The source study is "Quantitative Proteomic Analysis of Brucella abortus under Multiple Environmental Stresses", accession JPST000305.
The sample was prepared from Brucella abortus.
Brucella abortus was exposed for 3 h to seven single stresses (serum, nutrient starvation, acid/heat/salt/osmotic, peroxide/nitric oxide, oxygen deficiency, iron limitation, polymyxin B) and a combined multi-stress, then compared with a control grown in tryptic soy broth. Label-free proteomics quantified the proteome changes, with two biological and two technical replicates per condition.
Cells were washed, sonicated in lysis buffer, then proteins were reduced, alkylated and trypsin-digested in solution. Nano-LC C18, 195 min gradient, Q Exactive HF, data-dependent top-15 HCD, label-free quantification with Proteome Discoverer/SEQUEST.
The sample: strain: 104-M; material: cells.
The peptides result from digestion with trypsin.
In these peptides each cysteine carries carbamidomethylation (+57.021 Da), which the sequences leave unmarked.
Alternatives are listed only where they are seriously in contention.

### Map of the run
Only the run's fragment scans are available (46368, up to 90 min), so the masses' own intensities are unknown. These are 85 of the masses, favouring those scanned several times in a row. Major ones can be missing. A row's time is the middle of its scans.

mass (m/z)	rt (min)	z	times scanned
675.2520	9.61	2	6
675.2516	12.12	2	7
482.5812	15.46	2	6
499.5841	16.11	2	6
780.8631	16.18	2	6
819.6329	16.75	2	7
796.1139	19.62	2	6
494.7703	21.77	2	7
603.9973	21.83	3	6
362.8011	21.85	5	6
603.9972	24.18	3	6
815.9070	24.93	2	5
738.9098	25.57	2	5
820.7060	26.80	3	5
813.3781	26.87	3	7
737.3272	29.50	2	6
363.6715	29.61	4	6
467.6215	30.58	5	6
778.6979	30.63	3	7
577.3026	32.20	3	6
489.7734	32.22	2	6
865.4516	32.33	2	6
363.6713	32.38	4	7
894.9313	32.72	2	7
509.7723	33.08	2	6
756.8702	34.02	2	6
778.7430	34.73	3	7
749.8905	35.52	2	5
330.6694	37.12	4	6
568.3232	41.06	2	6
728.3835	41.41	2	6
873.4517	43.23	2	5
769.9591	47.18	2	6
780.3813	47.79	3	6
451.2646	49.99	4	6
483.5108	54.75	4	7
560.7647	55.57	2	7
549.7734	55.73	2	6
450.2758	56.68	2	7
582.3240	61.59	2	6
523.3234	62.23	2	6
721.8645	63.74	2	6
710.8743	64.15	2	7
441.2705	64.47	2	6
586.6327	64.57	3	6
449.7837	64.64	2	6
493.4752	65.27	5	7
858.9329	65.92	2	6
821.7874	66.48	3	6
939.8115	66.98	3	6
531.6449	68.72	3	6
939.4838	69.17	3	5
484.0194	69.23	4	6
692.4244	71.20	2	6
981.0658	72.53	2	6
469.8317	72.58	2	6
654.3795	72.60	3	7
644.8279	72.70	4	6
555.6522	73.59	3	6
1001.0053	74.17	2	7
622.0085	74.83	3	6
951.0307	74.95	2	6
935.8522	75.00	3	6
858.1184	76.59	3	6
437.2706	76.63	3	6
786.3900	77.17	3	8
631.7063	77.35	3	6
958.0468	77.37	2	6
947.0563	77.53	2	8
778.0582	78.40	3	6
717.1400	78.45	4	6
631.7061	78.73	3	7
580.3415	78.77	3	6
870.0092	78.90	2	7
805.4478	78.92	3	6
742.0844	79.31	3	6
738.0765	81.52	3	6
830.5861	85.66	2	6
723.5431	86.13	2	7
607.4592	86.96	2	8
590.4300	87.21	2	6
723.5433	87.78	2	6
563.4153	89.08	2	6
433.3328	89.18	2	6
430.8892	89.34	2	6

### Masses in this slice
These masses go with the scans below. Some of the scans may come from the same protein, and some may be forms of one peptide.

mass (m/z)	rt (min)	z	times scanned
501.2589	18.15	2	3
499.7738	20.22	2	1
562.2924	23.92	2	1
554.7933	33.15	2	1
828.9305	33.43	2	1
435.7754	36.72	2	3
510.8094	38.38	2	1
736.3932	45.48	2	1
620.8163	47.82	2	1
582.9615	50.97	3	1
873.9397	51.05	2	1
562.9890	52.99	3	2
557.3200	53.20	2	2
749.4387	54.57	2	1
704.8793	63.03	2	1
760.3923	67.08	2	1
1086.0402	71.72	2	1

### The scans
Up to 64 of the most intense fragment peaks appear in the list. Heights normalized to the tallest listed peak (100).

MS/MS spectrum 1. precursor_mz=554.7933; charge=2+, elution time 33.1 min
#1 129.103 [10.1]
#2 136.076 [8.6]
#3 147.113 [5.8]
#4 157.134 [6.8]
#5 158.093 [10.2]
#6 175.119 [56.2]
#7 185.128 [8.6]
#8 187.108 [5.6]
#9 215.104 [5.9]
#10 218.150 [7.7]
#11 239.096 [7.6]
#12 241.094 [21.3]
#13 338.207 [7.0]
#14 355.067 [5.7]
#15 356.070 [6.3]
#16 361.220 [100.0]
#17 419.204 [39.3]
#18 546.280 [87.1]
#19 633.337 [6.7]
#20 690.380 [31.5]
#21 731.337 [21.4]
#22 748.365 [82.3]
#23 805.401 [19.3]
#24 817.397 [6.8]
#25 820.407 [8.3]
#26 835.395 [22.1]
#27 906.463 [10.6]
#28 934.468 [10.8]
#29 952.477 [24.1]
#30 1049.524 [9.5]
Proposed peptide: RFDTLDSVR
Assignment confidence: 99%
Lower-ranked matches: none in contention
Interpreted peaks:
m/z 158.093: y1-NH3
m/z 175.119: y1
m/z 187.108: int(SV)
m/z 361.220: y3
m/z 419.204: b3
m/z 546.280: precursor-NH3(2+)
m/z 633.337: b5
m/z 690.380: y6
m/z 731.337: b6-NH3
m/z 748.365: b6
m/z 805.401: y7
m/z 835.395: b7
m/z 934.468: b8
m/z 952.477: y8

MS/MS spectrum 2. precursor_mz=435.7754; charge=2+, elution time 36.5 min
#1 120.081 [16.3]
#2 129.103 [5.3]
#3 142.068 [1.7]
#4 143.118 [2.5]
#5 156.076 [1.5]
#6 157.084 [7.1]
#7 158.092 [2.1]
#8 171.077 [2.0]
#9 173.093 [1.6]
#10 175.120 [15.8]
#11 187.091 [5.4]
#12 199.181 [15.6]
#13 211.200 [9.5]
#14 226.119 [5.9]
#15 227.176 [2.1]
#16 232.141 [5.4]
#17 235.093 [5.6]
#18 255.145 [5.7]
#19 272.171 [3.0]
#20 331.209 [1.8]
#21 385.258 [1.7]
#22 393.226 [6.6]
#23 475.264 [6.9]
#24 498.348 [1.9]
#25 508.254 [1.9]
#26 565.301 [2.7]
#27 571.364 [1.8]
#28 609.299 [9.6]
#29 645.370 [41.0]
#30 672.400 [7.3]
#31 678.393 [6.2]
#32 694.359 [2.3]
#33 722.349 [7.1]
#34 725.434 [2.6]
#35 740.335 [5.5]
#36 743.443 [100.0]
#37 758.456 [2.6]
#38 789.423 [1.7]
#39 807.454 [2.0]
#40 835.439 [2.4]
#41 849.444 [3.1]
Proposed peptide: LTLASLPR
Assignment confidence: 30%
Lower-ranked matches: none in contention
Interpreted peaks:
m/z 158.092: y1-NH3
m/z 175.120: y1
m/z 255.145: y2-NH3
m/z 272.171: y2
m/z 385.258: y3

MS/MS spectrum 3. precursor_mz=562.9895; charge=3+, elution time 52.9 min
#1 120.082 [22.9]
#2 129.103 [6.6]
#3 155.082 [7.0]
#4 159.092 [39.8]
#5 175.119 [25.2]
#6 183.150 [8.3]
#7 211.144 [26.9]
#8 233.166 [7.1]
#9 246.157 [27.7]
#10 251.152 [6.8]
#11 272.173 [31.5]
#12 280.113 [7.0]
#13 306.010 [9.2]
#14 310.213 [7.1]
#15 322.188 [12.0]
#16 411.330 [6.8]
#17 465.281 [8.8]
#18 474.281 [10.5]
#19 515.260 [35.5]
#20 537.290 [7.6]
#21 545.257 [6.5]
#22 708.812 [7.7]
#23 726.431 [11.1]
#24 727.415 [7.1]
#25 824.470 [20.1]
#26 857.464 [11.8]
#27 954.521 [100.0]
Proposed peptide: not identified

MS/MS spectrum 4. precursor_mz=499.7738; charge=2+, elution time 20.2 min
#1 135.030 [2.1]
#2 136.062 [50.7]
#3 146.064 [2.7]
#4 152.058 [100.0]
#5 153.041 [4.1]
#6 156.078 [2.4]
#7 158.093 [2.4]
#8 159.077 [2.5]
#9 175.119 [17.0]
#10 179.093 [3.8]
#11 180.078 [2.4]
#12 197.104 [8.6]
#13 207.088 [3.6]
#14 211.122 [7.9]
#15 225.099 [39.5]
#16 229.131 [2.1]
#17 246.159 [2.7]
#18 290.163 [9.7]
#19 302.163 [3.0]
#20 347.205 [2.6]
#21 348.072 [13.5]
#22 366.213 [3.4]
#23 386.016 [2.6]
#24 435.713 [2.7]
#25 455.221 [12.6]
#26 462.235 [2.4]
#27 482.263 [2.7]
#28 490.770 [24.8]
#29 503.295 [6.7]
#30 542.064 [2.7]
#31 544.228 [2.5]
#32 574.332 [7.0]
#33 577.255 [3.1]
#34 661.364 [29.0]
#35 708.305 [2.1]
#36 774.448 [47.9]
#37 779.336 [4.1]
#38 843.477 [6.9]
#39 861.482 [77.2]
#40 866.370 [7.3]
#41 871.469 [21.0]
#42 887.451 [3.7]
Proposed peptide: HSLSASGLAR
Assignment confidence: 99%
Lower-ranked matches: none in contention
Interpreted peaks:
m/z 158.093: y1-NH3
m/z 159.077: int(SA)
m/z 175.119: y1
m/z 197.104: a2
m/z 207.088: b2-H2O
m/z 225.099: b2
m/z 229.131: y2-NH3
m/z 246.159: y2
m/z 490.770: precursor-H2O(2+)
m/z 503.295: y5
m/z 574.332: y6
m/z 661.364: y7
m/z 774.448: y8
m/z 843.477: y9-H2O
m/z 861.482: y9

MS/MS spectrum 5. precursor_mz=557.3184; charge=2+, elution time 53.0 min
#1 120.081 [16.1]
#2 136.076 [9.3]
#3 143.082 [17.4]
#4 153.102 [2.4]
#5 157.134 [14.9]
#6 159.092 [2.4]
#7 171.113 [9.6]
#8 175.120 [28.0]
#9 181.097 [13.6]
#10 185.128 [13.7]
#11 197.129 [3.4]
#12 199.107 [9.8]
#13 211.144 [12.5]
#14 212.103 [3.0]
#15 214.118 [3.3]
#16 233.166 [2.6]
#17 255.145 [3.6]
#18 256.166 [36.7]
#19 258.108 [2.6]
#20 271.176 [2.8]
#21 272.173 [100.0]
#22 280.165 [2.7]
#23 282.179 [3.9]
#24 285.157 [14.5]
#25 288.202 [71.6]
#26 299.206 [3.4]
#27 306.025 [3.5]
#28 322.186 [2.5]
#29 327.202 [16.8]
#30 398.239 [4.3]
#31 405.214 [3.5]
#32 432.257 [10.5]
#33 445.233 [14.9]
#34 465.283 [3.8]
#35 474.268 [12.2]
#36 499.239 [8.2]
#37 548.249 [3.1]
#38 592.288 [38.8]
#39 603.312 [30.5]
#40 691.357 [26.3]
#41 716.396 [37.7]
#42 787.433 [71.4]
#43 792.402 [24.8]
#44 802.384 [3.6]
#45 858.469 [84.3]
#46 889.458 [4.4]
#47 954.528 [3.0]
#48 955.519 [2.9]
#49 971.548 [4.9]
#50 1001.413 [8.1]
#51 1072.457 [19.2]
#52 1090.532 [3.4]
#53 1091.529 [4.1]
Proposed peptide: AAIAAIEADLR
Assignment confidence: 99%
Lower-ranked matches: none in contention
Interpreted peaks:
m/z 143.082: b2
m/z 157.134: int(AI-CO)
m/z 175.120: y1
m/z 185.128: int(AI)
m/z 256.166: b3
m/z 271.176: y2-NH3
m/z 288.202: y2
m/z 299.206: a4
m/z 327.202: b4
m/z 398.239: b5
m/z 474.268: y4
m/z 603.312: y5
m/z 716.396: y6
m/z 787.433: y7
m/z 858.469: y8
m/z 954.528: y9-NH3
m/z 971.548: y9

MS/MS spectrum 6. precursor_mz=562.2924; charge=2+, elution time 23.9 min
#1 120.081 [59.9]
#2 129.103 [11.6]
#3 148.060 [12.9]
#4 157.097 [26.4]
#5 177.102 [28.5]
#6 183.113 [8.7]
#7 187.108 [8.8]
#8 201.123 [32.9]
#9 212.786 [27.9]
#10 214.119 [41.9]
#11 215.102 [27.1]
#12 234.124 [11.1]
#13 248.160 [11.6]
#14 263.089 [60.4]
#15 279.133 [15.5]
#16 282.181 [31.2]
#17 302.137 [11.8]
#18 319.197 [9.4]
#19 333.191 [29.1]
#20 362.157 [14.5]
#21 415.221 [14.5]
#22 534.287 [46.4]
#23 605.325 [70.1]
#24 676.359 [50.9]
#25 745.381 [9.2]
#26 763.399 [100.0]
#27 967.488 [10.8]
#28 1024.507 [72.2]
Proposed peptide: VGGFSAAGGTATK
Assignment confidence: 99%
Lower-ranked matches: none in contention
Interpreted peaks:
m/z 120.081: immonium F
m/z 129.103: a2
m/z 157.097: b2
m/z 214.119: b3
m/z 248.160: y2
m/z 319.197: y3
m/z 534.287: y6
m/z 605.325: y7
m/z 676.359: y8
m/z 745.381: y9-H2O
m/z 763.399: y9
m/z 967.488: y11
m/z 1024.507: y12

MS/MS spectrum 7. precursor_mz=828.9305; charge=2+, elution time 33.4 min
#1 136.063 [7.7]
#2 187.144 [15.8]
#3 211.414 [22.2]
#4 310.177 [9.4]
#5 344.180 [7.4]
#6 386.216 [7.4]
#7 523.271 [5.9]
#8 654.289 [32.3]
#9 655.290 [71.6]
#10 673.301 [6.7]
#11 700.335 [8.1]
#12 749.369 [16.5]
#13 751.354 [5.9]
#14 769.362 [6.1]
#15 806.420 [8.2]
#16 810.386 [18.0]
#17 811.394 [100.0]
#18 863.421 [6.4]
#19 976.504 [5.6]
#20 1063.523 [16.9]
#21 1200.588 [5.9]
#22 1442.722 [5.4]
Proposed peptide: TIELHSLNPEHPNR
Assignment confidence: 99%
Lower-ranked matches: none in contention
Interpreted peaks:
m/z 187.144: a2
m/z 344.180: b3
m/z 386.216: y3
m/z 523.271: y4
m/z 749.369: y6
m/z 863.421: y7
m/z 976.504: y8
m/z 1063.523: y9
m/z 1200.588: y10
m/z 1442.722: y12

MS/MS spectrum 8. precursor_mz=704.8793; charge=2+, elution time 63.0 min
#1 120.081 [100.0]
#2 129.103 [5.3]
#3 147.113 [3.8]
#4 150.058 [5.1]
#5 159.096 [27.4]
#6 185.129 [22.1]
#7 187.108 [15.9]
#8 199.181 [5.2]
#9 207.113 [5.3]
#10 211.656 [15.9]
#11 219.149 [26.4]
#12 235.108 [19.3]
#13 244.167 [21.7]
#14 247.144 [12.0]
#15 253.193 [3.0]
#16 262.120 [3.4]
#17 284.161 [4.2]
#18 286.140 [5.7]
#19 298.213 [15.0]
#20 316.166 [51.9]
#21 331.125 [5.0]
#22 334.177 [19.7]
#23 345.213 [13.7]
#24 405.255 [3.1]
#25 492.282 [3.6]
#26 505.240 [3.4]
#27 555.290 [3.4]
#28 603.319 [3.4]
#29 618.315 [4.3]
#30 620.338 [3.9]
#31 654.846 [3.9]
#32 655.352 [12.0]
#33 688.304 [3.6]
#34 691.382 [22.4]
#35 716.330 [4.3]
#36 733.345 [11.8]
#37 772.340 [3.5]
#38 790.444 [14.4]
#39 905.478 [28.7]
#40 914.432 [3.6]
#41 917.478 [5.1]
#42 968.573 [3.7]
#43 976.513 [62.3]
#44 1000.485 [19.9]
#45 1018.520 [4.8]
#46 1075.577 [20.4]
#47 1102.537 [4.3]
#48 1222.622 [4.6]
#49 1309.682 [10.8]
Proposed peptide: VSFVADVAQFTPK
Assignment confidence: 99%
Lower-ranked matches: none in contention
Interpreted peaks:
m/z 120.081: immonium F
m/z 129.103: y1-H2O
m/z 147.113: y1
m/z 187.108: b2
m/z 207.113: int(SF-CO)
m/z 219.149: int(FV-CO)
m/z 235.108: int(SF)
m/z 244.167: y2
m/z 247.144: int(FV)
m/z 286.140: int(VAD)
m/z 316.166: b3-H2O
m/z 334.177: b3
m/z 345.213: y3
m/z 492.282: y4
m/z 603.319: y5-NH3
m/z 620.338: y5
m/z 655.352: y12(2+)
m/z 691.382: y6
m/z 790.444: y7
m/z 905.478: y8
m/z 917.478: b9
m/z 976.513: y9
m/z 1075.577: y10
m/z 1309.682: y12

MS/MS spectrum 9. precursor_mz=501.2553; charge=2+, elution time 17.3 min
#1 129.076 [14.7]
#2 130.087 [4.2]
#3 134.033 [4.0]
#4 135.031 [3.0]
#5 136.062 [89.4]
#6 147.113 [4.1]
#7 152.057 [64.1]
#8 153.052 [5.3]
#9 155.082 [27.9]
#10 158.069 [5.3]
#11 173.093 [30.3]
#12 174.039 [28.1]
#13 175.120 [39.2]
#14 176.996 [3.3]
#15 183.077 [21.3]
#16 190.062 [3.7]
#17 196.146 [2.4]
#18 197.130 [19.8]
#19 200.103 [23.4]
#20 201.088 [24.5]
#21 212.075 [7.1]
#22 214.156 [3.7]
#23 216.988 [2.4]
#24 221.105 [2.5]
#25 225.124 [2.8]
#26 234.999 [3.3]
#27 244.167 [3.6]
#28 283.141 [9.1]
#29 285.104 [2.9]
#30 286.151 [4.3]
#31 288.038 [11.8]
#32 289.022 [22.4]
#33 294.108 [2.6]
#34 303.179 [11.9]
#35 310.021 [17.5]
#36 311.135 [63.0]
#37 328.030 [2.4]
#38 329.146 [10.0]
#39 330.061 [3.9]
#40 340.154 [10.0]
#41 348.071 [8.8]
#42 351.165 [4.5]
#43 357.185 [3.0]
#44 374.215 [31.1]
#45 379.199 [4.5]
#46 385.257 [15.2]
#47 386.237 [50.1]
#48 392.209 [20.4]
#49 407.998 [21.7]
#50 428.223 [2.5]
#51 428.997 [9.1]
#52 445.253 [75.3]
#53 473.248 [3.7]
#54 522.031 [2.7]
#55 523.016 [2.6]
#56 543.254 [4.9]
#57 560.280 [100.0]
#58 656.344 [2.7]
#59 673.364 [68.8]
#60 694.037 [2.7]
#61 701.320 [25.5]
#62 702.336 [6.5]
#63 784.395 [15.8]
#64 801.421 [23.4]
Proposed peptide: EAQLDAAQR
Assignment confidence: 99%
Lower-ranked matches: none in contention
Interpreted peaks:
m/z 173.093: a2
m/z 175.120: y1
m/z 183.077: b2-H2O
m/z 200.103: int(AQ)
m/z 201.088: b2
m/z 286.151: y2-NH3
m/z 303.179: y2
m/z 311.135: b3-H2O
m/z 329.146: b3
m/z 357.185: y3-NH3
m/z 374.215: y3
m/z 392.209: y7-H2O(2+)
m/z 428.223: y4-NH3
m/z 445.253: y4
m/z 543.254: y5-NH3
m/z 560.280: y5
m/z 656.344: y6-NH3
m/z 673.364: y6
m/z 784.395: y7-NH3
m/z 801.421: y7

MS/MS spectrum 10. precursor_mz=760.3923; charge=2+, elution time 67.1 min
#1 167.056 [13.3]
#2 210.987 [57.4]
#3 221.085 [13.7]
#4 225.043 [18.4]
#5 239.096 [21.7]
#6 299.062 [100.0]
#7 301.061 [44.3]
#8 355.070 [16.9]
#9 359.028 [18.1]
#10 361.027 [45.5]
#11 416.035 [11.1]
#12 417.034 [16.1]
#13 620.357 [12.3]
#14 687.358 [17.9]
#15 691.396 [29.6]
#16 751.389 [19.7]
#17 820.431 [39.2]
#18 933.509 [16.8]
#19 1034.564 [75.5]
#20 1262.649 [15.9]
Proposed peptide: QEDITLEAFLANR
Assignment confidence: 99%
Lower-ranked matches: none in contention
Interpreted peaks:
m/z 620.357: y5
m/z 687.358: y12-H2O(2+)
m/z 691.396: y6
m/z 751.389: precursor-H2O(2+)
m/z 820.431: y7
m/z 933.509: y8
m/z 1034.564: y9
m/z 1262.649: y11

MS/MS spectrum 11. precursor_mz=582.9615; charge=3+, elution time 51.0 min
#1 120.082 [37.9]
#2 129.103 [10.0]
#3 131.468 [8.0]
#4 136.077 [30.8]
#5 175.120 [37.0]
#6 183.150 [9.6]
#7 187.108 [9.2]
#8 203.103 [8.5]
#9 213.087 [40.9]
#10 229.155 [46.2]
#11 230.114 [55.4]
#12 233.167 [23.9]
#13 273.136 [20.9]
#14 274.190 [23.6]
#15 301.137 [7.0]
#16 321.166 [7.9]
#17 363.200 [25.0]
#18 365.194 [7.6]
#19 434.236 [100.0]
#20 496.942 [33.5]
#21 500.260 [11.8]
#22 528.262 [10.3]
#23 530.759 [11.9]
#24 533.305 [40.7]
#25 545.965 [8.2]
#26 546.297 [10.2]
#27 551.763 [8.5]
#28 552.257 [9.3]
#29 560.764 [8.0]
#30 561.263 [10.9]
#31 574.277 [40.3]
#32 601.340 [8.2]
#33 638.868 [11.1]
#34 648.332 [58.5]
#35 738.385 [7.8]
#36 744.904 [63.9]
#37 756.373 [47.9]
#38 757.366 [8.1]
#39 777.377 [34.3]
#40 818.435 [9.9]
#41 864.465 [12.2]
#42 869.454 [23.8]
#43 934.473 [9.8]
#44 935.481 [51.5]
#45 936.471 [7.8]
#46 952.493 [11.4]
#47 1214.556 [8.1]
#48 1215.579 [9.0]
Proposed peptide: AGVHYLDLTEDVASTR
Assignment confidence: 99%
Lower-ranked matches: none in contention
Interpreted peaks:
m/z 136.077: immonium Y
m/z 175.120: y1
m/z 363.200: y3
m/z 365.194: b4
m/z 434.236: y4
m/z 500.260: a5
m/z 528.262: b5
m/z 533.305: y5
m/z 648.332: y6
m/z 756.373: b7
m/z 777.377: y7
m/z 869.454: b8
m/z 952.493: b9-H2O

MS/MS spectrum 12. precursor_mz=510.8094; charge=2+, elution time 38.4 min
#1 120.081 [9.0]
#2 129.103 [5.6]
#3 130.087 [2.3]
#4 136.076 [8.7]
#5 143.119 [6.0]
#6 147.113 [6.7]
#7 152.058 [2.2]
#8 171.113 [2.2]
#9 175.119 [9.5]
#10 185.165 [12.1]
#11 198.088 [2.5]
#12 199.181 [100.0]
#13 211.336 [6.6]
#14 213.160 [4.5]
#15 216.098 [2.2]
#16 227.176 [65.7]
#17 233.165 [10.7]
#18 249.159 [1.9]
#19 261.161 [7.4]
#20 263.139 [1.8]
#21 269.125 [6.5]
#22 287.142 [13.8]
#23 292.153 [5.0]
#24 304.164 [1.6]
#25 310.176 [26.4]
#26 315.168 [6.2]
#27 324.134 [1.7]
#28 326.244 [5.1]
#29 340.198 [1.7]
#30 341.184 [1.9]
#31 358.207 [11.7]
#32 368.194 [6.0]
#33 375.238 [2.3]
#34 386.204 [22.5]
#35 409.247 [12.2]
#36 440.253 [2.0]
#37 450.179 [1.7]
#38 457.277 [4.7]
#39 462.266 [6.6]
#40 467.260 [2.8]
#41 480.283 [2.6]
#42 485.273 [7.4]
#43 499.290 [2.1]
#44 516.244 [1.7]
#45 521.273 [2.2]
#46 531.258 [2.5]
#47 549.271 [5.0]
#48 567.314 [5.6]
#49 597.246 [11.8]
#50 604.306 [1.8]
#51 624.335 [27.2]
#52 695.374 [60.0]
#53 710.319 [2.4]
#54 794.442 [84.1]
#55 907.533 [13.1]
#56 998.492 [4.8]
Proposed peptide: unknown

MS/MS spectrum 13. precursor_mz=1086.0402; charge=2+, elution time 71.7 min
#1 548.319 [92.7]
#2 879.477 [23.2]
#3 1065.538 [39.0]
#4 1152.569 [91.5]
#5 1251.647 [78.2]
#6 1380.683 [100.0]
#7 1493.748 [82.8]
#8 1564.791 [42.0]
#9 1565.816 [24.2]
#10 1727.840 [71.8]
Proposed peptide: TGEGVYALEVSGESMLPLYR
Assignment confidence: 90%
Lower-ranked matches: none in contention
Interpreted peaks:
m/z 548.319: y4
m/z 879.477: y7
m/z 1065.538: y9
m/z 1152.569: y10
m/z 1251.647: y11
m/z 1380.683: y12
m/z 1493.748: y13
m/z 1564.791: y14
m/z 1727.840: y15

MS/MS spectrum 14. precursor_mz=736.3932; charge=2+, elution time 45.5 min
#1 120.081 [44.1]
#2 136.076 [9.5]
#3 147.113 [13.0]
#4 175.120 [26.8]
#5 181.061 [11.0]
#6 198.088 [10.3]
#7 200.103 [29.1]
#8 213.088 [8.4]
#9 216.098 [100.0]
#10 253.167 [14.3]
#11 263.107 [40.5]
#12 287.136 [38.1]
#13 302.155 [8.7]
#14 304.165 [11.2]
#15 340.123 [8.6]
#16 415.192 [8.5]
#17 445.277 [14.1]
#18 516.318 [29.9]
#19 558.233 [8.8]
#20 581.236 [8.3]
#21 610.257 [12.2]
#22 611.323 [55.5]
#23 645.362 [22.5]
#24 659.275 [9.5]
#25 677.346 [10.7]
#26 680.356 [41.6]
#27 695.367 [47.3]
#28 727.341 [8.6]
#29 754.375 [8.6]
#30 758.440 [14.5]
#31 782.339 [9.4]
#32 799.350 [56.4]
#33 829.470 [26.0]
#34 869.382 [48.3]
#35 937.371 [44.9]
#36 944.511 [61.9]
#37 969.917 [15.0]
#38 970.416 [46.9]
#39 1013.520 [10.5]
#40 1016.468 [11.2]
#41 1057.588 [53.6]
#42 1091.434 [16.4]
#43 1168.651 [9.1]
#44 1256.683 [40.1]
Proposed peptide: SQAQLDALEAGAAVK
Assignment confidence: 99%
Lower-ranked matches: none in contention
Interpreted peaks:
m/z 147.113: y1
m/z 198.088: b2-H2O
m/z 200.103: int(AGA)
m/z 216.098: b2
m/z 287.136: b3
m/z 415.192: b4
m/z 445.277: y5
m/z 516.318: y6
m/z 645.362: y7
m/z 758.440: y8
m/z 829.470: y9
m/z 944.511: y10
m/z 1057.588: y11
m/z 1256.683: y13

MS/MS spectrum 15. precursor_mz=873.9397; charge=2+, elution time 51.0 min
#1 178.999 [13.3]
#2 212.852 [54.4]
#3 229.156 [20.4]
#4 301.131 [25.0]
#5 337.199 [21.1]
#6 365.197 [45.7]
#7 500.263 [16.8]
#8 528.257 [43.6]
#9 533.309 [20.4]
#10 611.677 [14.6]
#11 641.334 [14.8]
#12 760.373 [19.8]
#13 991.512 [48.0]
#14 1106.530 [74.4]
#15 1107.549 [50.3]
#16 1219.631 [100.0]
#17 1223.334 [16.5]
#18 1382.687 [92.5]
Same neutral mass as scan 11, in a different charge state and at about the same time. Shared peaks include scan 11's b4, b5 and y5.
Proposed peptide: AGVHYLDLTEDVASTR
Assignment confidence: 90%
Lower-ranked matches: none in contention
Interpreted peaks:
m/z 301.131: int(HY)
m/z 337.199: a4
m/z 365.197: b4
m/z 500.263: a5
m/z 528.257: b5
m/z 533.309: y5
m/z 641.334: b6
m/z 760.373: y13(2+)
m/z 991.512: y9
m/z 1106.530: y10
m/z 1219.631: y11
m/z 1382.687: y12

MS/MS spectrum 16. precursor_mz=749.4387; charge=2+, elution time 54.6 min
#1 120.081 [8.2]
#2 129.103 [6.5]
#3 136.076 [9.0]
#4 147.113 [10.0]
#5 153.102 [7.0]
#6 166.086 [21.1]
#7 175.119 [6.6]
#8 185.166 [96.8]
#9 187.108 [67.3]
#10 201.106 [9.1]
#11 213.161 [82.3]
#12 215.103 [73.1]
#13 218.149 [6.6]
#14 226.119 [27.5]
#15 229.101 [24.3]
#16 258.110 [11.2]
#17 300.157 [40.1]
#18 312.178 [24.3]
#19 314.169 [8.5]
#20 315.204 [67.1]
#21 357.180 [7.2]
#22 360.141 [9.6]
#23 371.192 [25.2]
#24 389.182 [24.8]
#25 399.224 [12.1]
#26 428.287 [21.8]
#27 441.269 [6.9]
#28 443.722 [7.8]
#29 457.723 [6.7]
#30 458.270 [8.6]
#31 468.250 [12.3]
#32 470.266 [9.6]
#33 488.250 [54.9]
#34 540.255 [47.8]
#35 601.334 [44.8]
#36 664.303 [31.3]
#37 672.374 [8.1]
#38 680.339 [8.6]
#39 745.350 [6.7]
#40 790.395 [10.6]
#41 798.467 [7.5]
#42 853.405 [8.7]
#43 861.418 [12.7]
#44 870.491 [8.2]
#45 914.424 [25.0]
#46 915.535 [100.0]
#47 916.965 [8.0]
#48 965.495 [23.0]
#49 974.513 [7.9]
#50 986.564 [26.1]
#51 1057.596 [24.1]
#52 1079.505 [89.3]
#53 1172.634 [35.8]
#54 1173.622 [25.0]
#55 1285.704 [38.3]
Proposed peptide: IVLDAAPQYVIPAK
Assignment confidence: 99%
Lower-ranked matches: none in contention
Interpreted peaks:
m/z 129.103: y1-H2O
m/z 136.076: immonium Y
m/z 147.113: y1
m/z 185.166: a2
m/z 213.161: b2
m/z 218.149: y2
m/z 258.110: int(DAA)
m/z 300.157: int(LDA)
m/z 315.204: y3
m/z 371.192: int(LDAA)
m/z 389.182: int(PQY)
m/z 399.224: int(VLDA)
m/z 428.287: y4
m/z 441.269: b4
m/z 458.270: y8(2+)
m/z 488.250: int(PQYV)
m/z 601.334: int(PQYVI)
m/z 915.535: y8
m/z 986.564: y9
m/z 1057.596: y10
m/z 1172.634: y11
m/z 1285.704: y12

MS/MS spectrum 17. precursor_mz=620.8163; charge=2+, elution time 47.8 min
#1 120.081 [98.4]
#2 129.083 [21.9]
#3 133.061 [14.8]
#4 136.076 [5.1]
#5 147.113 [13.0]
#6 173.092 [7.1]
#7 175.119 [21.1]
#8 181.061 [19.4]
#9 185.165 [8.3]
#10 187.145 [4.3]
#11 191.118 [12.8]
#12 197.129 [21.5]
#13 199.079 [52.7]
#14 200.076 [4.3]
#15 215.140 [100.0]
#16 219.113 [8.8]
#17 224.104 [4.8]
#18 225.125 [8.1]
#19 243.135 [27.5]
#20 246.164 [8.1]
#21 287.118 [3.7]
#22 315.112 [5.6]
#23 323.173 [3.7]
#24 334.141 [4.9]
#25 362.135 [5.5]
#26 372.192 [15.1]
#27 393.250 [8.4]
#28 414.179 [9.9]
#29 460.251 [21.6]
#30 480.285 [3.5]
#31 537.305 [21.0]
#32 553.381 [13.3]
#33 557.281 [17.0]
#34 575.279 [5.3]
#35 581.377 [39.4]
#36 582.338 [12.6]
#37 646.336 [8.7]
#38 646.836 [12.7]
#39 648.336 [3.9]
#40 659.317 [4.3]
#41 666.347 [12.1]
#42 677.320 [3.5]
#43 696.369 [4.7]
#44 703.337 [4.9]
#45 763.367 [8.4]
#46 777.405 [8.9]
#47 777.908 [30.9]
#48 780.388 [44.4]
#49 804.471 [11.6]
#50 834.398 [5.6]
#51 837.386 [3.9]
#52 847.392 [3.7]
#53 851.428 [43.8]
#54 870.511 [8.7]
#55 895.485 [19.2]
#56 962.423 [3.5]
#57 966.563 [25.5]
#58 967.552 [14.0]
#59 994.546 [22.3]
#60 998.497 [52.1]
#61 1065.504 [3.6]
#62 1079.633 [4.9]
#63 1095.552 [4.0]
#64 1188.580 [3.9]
Proposed peptide: EIFANEGSFVK
Assignment confidence: 99%
Lower-ranked matches: none in contention
Interpreted peaks:
m/z 120.081: immonium F
m/z 147.113: y1
m/z 191.118: int(FA-CO)
m/z 215.140: a2
m/z 219.113: int(FA)
m/z 225.125: b2-H2O
m/z 243.135: b2
m/z 372.192: b3-H2O
m/z 393.250: y3
m/z 480.285: y4
m/z 537.305: y5
m/z 575.279: b5
m/z 648.336: y6-H2O
m/z 666.347: y6
m/z 763.367: y7-NH3
m/z 780.388: y7
m/z 834.398: y8-NH3
m/z 851.428: y8
m/z 998.497: y9

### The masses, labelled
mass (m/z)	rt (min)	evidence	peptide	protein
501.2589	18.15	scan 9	EAQLDAAQR	HlyD family secretion protein (Q57CF4)
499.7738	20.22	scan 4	HSLSASGLAR	Peptidase, S24 family (Q578S0)
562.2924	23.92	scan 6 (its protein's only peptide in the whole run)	VGGFSAAGGTATK	ogt (rests on one peptide)
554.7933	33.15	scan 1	RFDTLDSVR	Saccharopine dehydrogenase family protein (Q578C8)
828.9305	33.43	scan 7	TIELHSLNPEHPNR	Peptidase, S24 family (Q578S0)
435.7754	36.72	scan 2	LTLASLPR (only a guess)	dnaE2, if the peptide is right
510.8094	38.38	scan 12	no label	-
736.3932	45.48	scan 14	SQAQLDALEAGAAVK	Saccharopine dehydrogenase family protein (Q578C8)
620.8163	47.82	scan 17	EIFANEGSFVK	HlyD family secretion protein (Q57CF4)
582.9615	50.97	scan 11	AGVHYLDLTEDVASTR	Saccharopine dehydrogenase family protein (Q578C8)
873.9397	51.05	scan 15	AGVHYLDLTEDVASTR	Saccharopine dehydrogenase family protein (Q578C8)
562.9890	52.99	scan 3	no label	-
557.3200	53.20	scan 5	AAIAAIEADLR	HlyD family secretion protein (Q57CF4)
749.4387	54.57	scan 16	IVLDAAPQYVIPAK	HlyD family secretion protein (Q57CF4)
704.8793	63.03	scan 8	VSFVADVAQFTPK	HlyD family secretion protein (Q57CF4)
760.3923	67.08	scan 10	QEDITLEAFLANR	Saccharopine dehydrogenase family protein (Q578C8)
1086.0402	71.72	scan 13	TGEGVYALEVSGESMLPLYR	Peptidase, S24 family (Q578S0)

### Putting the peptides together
- Scans 1, 10, 11, 14 and 15: 4 peptides of Saccharopine dehydrogenase family protein (BruAb2_0593, Q578C8). These scans cover residues 34-48, 89-104, 138-146 and 339-351 of its 367 residues.
- Scans 4, 7 and 13: 3 peptides of Peptidase, S24 family (BruAb2_0440, Q578S0). These scans cover residues 18-27, 128-147 and 187-200 of its 218 residues.
- Scans 5, 8, 9, 16 and 17: 5 peptides of HlyD family secretion protein (BruAb1_1349, Q57CF4). These scans cover residues 61-71, 127-135, 201-211 and 271-297 of its 355 residues.